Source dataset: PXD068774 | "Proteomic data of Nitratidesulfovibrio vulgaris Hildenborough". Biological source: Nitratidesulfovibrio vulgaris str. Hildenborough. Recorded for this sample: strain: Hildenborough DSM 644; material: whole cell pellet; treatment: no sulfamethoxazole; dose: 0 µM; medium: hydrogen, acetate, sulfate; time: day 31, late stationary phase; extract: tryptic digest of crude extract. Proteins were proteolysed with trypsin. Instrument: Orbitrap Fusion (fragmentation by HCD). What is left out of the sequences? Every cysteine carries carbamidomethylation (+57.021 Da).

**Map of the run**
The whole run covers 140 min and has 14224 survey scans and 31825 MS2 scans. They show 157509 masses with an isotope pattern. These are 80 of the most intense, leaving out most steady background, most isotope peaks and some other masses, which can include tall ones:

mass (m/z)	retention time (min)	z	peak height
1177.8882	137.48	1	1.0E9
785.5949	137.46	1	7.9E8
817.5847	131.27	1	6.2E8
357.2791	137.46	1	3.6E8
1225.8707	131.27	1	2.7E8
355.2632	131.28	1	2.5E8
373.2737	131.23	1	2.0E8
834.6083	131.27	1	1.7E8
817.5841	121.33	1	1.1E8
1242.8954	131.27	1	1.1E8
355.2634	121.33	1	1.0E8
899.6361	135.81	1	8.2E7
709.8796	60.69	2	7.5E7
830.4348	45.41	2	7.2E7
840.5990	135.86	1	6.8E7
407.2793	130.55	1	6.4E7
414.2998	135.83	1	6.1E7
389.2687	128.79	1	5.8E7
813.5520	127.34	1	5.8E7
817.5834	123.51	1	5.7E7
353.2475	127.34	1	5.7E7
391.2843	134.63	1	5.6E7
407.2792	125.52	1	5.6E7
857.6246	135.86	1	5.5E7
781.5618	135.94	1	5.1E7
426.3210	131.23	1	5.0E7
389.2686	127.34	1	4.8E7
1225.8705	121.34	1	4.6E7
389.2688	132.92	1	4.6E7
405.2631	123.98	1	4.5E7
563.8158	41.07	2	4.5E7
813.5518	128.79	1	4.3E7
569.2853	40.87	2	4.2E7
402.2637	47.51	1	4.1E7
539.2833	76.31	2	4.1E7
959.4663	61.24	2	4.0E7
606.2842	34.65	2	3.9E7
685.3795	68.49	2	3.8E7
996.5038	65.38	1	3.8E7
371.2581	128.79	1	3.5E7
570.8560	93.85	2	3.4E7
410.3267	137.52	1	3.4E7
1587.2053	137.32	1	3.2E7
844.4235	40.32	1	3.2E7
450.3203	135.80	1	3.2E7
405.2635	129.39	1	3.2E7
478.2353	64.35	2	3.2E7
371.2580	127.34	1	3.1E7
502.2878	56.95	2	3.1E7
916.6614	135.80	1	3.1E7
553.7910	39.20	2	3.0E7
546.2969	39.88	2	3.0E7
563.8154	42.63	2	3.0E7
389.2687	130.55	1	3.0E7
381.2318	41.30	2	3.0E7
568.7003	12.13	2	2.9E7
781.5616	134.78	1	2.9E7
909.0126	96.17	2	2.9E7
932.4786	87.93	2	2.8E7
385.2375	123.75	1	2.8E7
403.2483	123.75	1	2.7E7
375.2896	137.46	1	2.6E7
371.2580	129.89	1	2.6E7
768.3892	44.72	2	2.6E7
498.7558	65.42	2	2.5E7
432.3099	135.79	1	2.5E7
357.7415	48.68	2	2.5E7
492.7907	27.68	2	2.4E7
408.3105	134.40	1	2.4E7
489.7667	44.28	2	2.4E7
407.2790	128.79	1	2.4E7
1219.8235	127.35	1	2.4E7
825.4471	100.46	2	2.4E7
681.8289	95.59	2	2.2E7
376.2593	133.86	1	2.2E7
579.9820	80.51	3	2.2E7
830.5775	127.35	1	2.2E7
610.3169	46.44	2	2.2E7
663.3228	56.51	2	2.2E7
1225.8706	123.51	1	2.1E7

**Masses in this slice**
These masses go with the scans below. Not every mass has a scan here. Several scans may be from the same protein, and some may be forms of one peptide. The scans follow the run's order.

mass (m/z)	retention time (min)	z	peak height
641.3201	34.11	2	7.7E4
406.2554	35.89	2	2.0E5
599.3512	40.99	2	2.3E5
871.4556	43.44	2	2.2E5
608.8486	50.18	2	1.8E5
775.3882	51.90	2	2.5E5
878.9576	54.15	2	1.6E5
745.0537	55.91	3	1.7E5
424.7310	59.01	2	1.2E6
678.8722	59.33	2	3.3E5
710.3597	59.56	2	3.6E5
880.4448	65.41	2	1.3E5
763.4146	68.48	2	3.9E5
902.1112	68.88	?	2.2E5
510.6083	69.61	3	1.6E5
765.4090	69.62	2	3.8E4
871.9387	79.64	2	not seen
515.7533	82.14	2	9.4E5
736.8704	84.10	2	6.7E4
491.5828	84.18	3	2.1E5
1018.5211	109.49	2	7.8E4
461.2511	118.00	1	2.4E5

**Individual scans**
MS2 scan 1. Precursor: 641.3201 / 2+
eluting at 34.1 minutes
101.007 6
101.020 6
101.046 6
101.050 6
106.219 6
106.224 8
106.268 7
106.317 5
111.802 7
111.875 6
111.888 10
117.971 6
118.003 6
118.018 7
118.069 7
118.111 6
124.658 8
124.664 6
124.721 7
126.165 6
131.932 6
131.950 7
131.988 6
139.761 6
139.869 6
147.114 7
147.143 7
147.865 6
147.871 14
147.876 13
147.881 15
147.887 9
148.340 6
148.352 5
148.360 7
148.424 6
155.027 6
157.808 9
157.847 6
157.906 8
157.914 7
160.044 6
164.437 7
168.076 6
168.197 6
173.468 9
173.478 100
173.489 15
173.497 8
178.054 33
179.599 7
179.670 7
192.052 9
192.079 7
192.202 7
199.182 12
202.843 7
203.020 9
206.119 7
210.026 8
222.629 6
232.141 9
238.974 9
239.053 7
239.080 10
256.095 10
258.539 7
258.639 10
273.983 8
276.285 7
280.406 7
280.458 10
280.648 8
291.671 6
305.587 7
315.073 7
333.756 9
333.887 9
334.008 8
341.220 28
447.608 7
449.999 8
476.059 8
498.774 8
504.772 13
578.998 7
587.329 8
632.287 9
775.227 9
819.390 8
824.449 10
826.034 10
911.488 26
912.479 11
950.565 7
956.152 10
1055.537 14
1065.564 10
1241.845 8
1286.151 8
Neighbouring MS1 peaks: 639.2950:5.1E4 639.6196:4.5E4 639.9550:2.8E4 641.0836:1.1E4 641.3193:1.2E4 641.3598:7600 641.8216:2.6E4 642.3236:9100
Peptide matches:
* DTGPSSYQVSLK [strong, 90%]
Annotated peaks:
ion	m/z
y1 +K	147.11
y7	824.45
y8 +S	911.49
y9^2 +P	504.77
y10 +G	1065.56
b3-H2O	256.10

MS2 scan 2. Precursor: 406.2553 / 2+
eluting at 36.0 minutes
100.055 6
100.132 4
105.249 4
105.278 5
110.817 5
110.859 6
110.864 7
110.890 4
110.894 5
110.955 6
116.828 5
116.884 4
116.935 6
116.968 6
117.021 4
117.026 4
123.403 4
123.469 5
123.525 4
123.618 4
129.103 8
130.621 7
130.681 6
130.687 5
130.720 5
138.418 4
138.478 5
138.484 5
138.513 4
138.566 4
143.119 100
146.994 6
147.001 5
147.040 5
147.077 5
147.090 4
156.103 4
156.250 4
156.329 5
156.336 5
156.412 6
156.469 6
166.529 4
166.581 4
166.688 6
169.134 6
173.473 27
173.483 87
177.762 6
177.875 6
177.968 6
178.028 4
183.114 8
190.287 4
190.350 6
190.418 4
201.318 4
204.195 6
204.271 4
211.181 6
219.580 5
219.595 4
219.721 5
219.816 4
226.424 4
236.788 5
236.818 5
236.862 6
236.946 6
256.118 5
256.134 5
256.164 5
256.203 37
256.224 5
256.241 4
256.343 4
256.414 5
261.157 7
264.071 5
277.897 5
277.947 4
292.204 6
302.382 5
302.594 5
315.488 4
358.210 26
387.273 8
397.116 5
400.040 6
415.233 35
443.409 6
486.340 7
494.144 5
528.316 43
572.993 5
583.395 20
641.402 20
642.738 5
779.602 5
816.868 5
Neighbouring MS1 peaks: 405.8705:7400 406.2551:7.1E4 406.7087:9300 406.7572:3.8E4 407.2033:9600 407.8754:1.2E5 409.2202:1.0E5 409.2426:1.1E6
Peptide matches:
* EVPVLVR [strong, 90%]
Annotated peaks:
ion	m/z
y3 +LVR	387.27
y4 +V	486.34
y5 +P	583.40
y5^2	292.20

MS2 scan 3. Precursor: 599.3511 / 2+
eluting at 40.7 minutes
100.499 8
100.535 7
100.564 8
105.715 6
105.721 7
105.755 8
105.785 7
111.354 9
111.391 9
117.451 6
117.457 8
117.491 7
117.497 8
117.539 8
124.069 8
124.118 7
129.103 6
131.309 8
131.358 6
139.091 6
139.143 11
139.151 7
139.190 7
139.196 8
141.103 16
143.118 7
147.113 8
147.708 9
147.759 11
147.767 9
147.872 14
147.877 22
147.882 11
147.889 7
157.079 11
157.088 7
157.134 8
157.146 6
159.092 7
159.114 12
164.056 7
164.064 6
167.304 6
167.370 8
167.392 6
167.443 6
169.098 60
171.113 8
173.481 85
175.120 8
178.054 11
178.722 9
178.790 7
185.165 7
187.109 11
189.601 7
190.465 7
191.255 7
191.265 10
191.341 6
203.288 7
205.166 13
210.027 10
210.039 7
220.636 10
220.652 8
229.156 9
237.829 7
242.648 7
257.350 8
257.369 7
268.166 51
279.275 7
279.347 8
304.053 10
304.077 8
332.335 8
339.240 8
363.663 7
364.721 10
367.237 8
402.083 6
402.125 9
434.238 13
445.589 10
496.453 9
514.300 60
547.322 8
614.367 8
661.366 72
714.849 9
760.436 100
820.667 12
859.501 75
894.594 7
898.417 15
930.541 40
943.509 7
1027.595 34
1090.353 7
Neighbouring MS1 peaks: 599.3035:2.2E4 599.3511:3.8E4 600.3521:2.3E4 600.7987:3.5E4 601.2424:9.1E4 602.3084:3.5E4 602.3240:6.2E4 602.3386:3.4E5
Peptide matches:
* VAPAVVNITSAR [very strong, 99%]
Annotated peaks:
ion	m/z
y1 +R	175.12
y4 +TSA	434.24
y5 +I	547.32
y6 +N	661.37
y7 +V	760.44
y8 +V	859.50
y9 +A	930.54
y10 +P	1027.60
y10^2	514.30
b2 +VA	171.11
b3 +P	268.17
a2	143.12
int(PAVV)	367.24

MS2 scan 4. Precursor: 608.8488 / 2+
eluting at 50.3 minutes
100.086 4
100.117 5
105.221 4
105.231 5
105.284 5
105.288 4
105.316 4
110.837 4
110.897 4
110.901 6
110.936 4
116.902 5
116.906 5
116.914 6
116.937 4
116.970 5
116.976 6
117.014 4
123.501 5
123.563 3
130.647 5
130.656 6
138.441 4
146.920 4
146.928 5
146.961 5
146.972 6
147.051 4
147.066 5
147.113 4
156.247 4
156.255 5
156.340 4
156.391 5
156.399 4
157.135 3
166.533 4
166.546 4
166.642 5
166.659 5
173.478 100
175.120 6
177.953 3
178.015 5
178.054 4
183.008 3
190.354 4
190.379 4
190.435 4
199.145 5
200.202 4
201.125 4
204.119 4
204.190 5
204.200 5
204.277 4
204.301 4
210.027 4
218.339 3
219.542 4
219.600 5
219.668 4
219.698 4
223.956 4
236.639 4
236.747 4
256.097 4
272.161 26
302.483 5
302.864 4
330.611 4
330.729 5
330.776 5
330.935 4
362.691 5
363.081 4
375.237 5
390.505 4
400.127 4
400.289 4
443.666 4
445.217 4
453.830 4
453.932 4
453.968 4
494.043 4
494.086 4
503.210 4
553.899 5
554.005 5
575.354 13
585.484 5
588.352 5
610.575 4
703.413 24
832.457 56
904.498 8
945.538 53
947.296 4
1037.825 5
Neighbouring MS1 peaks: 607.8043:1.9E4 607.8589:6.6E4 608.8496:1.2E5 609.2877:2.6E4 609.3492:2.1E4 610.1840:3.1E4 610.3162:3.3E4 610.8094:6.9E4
Peptide matches:
* SAIIEQSLTVR [very strong, 99%]
Annotated peaks:
ion	m/z
y1 +R	175.12
y3 +TV	375.24
y5 +SL	575.35
y6 +Q	703.41
y7 +E	832.46
y8 +I	945.54
b3 +SAI	272.16

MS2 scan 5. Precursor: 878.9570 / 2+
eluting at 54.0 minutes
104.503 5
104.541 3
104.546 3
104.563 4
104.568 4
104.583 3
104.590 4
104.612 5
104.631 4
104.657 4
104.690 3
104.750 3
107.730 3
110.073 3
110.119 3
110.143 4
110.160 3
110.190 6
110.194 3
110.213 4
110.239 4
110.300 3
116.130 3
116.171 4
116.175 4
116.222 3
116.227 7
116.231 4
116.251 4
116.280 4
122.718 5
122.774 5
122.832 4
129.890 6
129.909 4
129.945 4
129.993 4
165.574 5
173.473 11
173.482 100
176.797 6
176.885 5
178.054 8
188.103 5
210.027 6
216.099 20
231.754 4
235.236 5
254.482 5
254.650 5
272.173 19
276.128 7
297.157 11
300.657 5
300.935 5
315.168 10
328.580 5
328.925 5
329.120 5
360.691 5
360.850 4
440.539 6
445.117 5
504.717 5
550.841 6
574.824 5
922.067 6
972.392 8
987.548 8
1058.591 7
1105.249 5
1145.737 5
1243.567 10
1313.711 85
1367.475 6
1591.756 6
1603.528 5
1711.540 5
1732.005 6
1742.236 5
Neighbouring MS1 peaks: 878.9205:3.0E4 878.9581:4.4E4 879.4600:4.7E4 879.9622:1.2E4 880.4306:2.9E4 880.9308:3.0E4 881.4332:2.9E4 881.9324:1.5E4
Peptide matches:
* NTVEPSAASDITSLPVR [strong, 85%]
Annotated peaks:
ion	m/z
y9	987.55
y10 +A	1058.59
y13 +PSA	1313.71
b2 +NT	216.10
b3 +V	315.17
b3-H2O	297.16
a2	188.10

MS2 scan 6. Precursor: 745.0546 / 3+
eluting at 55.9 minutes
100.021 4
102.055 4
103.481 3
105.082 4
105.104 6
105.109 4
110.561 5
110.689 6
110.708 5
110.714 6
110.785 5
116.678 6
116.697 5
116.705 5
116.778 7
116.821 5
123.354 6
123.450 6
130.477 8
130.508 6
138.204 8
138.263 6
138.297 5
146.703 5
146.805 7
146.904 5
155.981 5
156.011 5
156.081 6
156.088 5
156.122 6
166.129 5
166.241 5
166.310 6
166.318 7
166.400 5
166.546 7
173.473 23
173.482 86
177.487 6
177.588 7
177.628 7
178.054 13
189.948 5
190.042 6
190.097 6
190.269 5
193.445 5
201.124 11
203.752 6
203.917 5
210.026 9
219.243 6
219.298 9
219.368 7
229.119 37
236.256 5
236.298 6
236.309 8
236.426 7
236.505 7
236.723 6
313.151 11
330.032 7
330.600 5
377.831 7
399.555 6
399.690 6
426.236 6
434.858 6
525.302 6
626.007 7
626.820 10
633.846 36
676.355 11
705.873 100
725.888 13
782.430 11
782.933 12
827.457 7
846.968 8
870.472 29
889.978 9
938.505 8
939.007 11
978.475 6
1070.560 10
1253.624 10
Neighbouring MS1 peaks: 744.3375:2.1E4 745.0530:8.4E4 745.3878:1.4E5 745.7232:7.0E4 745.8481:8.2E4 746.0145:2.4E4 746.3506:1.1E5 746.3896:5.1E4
Peptide matches:
* LDEPSQLVVASSHPQAEAVQK [strong, 90%]
Annotated peaks:
ion	m/z
y8	870.47
y12^2	626.82
y13^2 +V	676.36
y14^2 +V	725.89
y15^2 +L	782.43
y17^2 +SQ	889.98
y18^2 +P	938.51
y18^3	626.01
b2 +LD	229.12
a2	201.12
Imm-E	102.06
y15^2+i	782.93
y18^2+i	939.01

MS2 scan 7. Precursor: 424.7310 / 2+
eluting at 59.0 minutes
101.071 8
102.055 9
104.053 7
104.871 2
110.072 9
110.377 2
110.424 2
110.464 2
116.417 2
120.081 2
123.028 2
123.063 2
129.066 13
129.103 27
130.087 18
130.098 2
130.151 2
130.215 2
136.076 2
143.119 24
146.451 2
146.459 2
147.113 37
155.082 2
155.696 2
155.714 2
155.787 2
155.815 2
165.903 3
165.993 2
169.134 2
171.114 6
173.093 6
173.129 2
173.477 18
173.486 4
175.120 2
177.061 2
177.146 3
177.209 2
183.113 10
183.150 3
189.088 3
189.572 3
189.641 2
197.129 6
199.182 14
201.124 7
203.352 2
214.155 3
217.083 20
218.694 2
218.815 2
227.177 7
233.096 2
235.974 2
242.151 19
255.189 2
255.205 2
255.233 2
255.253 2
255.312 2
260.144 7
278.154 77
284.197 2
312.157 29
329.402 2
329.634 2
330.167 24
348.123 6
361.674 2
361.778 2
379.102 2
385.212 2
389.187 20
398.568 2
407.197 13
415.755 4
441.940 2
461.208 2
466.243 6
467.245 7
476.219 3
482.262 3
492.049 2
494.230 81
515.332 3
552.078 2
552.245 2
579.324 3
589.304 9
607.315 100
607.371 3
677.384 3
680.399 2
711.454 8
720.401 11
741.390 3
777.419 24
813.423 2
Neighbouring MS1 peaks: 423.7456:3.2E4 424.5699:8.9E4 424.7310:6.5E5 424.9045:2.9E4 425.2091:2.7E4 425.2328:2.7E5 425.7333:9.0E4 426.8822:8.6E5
Peptide matches:
* AGILSEMK [very strong, 99%]
Annotated peaks:
ion	m/z
y1 +K	147.11
y2 +M	278.15
y3 +E	407.20
y4 +S	494.23
y5 +L	607.32
y6 +I	720.40
y7 +G	777.42
b2 +AG	129.07
b3 +I	242.15
y1-H2O	129.10
y1-NH3	130.09
y2-H2O	260.14
y3-H2O	389.19
y4-H2O	476.22
y5-H2O	589.30
a2	101.07
a3	214.16
int(GI-CO)	143.12
int(GI)	171.11
int(LS-CO)	173.13
int(LS-H2O)	183.11
int(SE-CO)	189.09
int(IL-CO)	199.18
int(LS)	201.12
int(SE)	217.08
int(IL)	227.18
int(GIL)	284.20
int(LSE-H2O)	312.16
int(LSE)	330.17
int(SEM)	348.12
int(LSEM)	461.21
Imm-E	102.06
Imm-M	104.05

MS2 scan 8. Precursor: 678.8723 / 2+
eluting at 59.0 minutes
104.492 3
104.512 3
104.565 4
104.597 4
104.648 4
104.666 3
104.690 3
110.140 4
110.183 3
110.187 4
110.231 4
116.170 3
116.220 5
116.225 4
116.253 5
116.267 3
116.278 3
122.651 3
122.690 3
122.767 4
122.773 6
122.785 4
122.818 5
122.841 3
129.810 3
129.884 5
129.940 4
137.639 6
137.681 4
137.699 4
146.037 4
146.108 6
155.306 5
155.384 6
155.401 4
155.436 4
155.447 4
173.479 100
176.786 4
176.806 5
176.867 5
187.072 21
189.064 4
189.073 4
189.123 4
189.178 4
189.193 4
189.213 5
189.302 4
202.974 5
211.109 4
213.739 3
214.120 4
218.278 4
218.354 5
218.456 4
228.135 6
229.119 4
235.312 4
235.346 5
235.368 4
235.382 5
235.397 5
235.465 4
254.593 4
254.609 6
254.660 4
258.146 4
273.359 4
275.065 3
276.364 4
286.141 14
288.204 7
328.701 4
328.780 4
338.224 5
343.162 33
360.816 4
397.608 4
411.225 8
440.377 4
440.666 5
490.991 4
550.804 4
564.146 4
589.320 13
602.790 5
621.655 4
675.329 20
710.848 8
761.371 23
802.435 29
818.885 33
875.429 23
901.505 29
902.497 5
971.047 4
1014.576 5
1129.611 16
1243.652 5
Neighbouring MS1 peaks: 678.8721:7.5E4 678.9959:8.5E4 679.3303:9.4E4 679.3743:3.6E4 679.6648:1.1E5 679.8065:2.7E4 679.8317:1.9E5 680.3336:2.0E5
Peptide matches:
* INDLVNVAIEEK [very strong, 99%]
Annotated peaks:
ion	m/z
y5	589.32
y7 +NV	802.44
y8 +V	901.51
y9 +L	1014.58
y10 +D	1129.61
y11 +N	1243.65
b2 +IN	228.14
b3 +D	343.16
y2-H2O	258.15
b2-NH3	211.11

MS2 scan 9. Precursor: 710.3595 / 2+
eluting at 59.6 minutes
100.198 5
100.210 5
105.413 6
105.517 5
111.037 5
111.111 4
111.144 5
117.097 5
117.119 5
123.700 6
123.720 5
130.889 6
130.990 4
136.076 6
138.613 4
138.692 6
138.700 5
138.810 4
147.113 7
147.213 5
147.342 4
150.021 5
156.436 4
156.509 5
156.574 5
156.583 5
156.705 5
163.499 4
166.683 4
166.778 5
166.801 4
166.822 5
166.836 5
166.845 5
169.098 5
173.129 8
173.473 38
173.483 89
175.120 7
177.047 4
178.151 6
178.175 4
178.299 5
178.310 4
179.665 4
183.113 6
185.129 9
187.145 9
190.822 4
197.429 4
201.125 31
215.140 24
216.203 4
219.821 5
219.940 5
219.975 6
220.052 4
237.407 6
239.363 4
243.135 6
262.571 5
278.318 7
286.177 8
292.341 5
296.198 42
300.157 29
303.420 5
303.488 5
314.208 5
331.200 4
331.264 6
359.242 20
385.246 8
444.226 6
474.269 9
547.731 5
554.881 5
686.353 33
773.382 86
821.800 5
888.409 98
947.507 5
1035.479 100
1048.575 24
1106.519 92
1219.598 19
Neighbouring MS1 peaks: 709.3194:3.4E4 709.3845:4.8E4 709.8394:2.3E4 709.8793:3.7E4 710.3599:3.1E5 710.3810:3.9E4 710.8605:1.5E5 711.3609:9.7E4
Peptide matches:
* VTIAFDSPDDLAR [very strong, 99%]
Annotated peaks:
ion	m/z
y1 +R	175.12
y3 +LA	359.24
y4 +D	474.27
y6 +PD	686.35
y7 +S	773.38
y8 +D	888.41
y9 +F	1035.48
y10 +A	1106.52
y11 +I	1219.60
b2 +VT	201.13
b3 +I	314.21
b4 +A	385.25
b2-H2O	183.11
b3-H2O	296.20
a2	173.13
int(IA)	185.13
int(TI-CO)	187.15
int(TI)	215.14
int(TIA)	286.18
int(DLA)	300.16

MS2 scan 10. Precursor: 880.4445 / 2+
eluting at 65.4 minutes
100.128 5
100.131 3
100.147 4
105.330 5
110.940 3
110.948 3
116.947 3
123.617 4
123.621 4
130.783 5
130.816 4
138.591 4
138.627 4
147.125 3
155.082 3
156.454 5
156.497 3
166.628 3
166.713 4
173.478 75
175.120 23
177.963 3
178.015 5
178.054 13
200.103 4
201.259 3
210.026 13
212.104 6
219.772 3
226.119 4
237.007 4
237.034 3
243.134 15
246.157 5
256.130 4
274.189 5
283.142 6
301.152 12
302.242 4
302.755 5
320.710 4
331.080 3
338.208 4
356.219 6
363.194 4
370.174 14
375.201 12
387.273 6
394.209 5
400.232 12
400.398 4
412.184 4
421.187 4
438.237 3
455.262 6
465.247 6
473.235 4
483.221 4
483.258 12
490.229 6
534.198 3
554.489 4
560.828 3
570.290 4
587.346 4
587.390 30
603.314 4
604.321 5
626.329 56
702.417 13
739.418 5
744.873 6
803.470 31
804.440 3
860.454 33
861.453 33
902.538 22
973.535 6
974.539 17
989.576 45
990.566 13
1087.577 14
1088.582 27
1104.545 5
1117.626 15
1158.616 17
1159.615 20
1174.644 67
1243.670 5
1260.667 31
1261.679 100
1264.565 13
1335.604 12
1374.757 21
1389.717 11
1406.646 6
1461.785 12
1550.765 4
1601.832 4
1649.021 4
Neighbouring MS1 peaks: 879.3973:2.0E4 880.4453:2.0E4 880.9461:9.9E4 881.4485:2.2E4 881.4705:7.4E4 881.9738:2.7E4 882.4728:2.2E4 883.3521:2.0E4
Peptide matches:
* ATAGAETANLGSIIDEAR [strong, 90%]
Annotated peaks:
ion	m/z
y1 +R	175.12
y2 +A	246.16
y3 +E	375.20
y4 +D	490.23
y5 +I	603.31
y8 +GSI	860.45
y9 +L	973.54
y10 +N	1087.58
y11 +A	1158.62
b4	301.15
b2-H2O	155.08
b3-H2O	226.12
b4-H2O	283.14
b6-H2O	483.22
y8+i	861.45
y11+i	1159.62

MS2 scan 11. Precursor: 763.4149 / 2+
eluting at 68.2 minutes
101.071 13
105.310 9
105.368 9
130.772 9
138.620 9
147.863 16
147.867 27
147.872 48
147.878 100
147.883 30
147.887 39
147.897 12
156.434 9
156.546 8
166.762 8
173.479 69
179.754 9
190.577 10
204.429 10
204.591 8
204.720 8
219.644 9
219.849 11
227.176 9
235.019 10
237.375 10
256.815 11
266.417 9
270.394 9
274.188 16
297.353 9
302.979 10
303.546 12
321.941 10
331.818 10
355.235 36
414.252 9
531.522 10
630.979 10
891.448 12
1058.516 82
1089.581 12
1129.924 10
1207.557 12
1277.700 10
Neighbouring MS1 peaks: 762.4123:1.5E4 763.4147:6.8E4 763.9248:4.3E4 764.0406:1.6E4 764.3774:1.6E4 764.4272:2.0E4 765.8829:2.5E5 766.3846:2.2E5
Peptide matches:
* LLQLPQESLDDVR [strong, 90%]
Annotated peaks:
ion	m/z
y2 +VR	274.19
y9	1058.52
b2 +LL	227.18
b3 +Q	355.24
Imm-Q	101.07

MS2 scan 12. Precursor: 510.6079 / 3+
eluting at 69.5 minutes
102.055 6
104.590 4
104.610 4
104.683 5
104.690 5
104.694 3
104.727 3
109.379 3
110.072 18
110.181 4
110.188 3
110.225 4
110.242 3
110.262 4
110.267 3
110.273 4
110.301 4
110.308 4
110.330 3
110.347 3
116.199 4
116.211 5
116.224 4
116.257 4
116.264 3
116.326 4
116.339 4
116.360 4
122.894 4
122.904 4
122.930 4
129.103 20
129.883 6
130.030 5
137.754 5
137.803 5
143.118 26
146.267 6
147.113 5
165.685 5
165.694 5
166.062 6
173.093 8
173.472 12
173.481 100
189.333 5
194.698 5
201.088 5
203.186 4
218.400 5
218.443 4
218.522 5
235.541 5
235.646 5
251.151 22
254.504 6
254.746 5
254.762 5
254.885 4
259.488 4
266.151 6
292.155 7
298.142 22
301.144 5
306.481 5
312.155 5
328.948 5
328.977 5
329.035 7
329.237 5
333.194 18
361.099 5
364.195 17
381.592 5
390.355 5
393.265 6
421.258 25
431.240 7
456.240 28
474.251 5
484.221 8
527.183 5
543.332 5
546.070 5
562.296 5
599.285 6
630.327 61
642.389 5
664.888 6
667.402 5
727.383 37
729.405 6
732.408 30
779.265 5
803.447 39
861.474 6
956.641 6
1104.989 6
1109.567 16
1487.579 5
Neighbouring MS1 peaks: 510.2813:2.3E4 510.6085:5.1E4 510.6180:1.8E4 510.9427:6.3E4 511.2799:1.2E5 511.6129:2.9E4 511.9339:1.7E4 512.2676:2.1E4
Peptide matches:
* AVLHPVDAPPAEWK [strong, 90%]
Annotated peaks:
ion	m/z
y1 +K	147.11
y2 +W	333.19
y5 +PAE	630.33
y6 +P	727.38
y6^2	364.20
y10	1109.57
b4	421.26
b7 +PVD	732.41
b8 +A	803.45
y1-H2O	129.10
a2	143.12
a4	393.27
int(APP)	266.15
int(PAE)	298.14
int(PVD)	312.16
int(PAEW)	484.22
Imm-E	102.06
Imm-H	110.07

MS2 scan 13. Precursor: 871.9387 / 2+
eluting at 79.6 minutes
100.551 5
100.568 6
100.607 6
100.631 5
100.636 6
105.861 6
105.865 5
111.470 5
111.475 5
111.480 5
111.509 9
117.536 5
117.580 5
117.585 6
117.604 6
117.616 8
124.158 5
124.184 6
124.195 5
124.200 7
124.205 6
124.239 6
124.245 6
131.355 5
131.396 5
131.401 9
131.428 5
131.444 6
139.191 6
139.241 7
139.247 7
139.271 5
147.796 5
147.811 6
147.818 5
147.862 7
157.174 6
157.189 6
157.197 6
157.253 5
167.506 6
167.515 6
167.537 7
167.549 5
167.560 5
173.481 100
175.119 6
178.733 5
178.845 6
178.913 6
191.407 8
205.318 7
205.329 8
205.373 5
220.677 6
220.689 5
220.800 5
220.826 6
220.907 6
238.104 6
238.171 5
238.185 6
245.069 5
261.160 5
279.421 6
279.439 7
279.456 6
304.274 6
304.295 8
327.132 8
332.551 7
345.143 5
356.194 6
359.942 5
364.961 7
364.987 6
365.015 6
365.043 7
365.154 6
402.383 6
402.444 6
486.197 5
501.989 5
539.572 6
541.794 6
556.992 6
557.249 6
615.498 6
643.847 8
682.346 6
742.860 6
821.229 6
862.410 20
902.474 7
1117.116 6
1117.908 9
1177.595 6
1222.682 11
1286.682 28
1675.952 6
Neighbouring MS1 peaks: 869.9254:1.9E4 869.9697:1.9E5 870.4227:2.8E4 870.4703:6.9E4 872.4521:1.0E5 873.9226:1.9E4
Peptide matches: no peptide assigned

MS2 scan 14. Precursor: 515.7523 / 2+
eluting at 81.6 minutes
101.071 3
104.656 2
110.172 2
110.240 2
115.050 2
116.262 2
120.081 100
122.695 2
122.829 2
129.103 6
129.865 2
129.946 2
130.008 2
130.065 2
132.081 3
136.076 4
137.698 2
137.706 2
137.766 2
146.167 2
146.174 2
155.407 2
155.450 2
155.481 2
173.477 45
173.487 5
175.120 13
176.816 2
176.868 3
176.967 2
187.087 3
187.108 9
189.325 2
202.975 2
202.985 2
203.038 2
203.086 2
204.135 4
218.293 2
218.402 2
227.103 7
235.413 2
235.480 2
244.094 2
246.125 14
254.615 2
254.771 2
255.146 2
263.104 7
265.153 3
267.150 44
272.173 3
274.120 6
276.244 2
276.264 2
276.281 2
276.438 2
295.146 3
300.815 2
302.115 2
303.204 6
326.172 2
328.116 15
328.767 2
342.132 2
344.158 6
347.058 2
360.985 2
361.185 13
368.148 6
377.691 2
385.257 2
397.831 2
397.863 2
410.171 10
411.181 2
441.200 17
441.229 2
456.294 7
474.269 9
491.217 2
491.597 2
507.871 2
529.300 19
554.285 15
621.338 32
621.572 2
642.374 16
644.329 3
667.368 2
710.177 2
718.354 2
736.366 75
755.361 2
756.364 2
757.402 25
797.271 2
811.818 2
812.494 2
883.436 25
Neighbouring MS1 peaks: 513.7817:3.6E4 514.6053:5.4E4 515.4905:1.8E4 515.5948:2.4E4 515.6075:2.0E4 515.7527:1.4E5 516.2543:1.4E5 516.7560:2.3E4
Peptide matches:
* FFDFIGER [very strong, 99%]
Annotated peaks:
ion	m/z
y1 +R	175.12
y3 +GE	361.19
y4 +I	474.27
y5 +F	621.34
y6 +D	736.37
y7 +F	883.44
b2 +FF	295.15
b3 +D	410.17
y3-NH3	344.16
y6-H2O	718.35
a2	267.15
int(FD)	263.10
Imm-F	120.08
Looks chimeric with: SWDWALPR (2+, m/z 515.76): y2 272.17, b2 274.12, y3 385.26, y4 456.29, y5 642.37, y6 757.40

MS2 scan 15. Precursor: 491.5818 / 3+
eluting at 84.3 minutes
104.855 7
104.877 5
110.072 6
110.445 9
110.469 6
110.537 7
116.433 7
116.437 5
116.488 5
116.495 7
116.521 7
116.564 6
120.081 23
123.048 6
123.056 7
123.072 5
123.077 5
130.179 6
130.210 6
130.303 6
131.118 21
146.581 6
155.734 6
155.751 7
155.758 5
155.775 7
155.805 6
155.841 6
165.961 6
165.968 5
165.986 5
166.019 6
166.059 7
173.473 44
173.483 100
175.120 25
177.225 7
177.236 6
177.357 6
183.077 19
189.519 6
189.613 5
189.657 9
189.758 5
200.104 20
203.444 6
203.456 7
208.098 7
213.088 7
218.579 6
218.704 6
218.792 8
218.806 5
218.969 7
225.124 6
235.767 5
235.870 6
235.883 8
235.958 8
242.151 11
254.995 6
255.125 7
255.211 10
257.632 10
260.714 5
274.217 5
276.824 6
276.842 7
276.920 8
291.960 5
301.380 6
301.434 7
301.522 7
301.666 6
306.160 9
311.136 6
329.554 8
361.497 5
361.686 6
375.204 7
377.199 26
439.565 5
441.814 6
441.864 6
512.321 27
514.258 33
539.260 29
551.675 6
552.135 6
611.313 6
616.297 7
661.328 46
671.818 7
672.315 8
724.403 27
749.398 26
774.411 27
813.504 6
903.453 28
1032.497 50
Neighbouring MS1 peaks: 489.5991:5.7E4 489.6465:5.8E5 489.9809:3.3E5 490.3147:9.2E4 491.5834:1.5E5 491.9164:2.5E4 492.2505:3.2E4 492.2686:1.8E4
Peptide matches:
* IQAQEELFHAMR [very strong, 99%]
Annotated peaks:
ion	m/z
y1 +R	175.12
y2 +M	306.16
y3 +A	377.20
y4 +H	514.26
y4^2	257.63
y5 +F	661.33
y6 +L	774.41
y7 +E	903.45
y8 +E	1032.50
y10^2 +AQ	616.30
b2 +IQ	242.15
y11-NH3^2	671.82
b2-NH3	225.12
Imm-H	110.07
Imm-F	120.08
y11-NH3^2+i	672.32

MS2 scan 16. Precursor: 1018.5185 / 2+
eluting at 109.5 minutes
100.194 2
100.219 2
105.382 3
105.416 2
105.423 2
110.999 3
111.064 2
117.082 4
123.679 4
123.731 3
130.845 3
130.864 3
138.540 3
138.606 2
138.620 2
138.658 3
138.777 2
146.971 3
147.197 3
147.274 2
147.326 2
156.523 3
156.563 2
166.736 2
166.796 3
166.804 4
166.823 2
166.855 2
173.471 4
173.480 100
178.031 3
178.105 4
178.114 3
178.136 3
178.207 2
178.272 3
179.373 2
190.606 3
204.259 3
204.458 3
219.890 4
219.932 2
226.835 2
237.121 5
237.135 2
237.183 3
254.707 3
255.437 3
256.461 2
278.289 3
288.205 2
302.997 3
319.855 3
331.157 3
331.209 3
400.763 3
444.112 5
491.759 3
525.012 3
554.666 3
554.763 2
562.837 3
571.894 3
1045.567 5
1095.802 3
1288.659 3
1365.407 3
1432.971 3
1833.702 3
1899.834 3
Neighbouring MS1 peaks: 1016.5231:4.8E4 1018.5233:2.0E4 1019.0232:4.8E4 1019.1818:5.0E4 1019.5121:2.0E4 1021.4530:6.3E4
Peptide matches:
* TFTADLVGADPDFDLAVLR [weak, 60%]
Annotated peaks:
ion	m/z
y2 +LR	288.21
y9	1045.57
y12 +GAD	1288.66

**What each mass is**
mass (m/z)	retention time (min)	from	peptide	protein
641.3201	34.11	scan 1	DTGPSSYQVSLK	Uncharacterized protein (Q72AY6)
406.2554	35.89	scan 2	EVPVLVR	ParB family protein (Q725R4)
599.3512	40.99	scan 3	VAPAVVNITSAR	Peptidase/PDZ domain protein (Q725Z5)
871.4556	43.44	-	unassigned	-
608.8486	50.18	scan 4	SAIIEQSLTVR	ParB family protein (Q725R4)
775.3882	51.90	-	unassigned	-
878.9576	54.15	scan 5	NTVEPSAASDITSLPVR	ParB family protein (Q725R4)
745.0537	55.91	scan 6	LDEPSQLVVASSHPQAEAVQK	Uncharacterized protein (Q72AY6)
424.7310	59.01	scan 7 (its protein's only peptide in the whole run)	AGILSEMK	rpsU (rests on one peptide)
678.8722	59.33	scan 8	INDLVNVAIEEK	Ferritin (Q72BR6)
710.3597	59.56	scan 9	VTIAFDSPDDLAR	ParB family protein (Q725R4)
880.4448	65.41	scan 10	ATAGAETANLGSIIDEAR	Uncharacterized protein (Q72AY6)
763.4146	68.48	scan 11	LLQLPQESLDDVR	ParB family protein (Q725R4)
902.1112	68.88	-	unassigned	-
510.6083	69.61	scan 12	AVLHPVDAPPAEWK	Ferritin (Q72BR6)
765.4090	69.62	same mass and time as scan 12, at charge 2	AVLHPVDAPPAEWK	Ferritin (Q72BR6)
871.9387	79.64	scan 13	unassigned	-
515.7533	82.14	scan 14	FFDFIGER	Ferritin (Q72BR6)
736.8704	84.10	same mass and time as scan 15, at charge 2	IQAQEELFHAMR	Ferritin (Q72BR6)
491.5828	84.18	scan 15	IQAQEELFHAMR	Ferritin (Q72BR6)
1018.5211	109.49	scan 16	TFTADLVGADPDFDLAVLR (uncertain)	Peptidase/PDZ domain protein (Q725Z5), if the peptide is right
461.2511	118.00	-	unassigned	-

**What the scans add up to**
- Scans 1, 6 and 10: 3 peptides of Uncharacterized protein (DVU_1854, Q72AY6). These scans cover residues 62-79, 139-159 and 207-218 of its 230 residues.
- Scans 2, 4, 5, 9 and 11: 5 peptides of ParB family protein (DVU_3360, Q725R4). These scans cover residues 18-34, 100-106, 167-179, 205-215 and 282-294 of its 304 residues.
- Scans 8, 12, 14 and 15: 4 peptides of Ferritin (DVU_1568, Q72BR6). These scans cover residues 45-64, 68-81 and 101-112 of its 169 residues.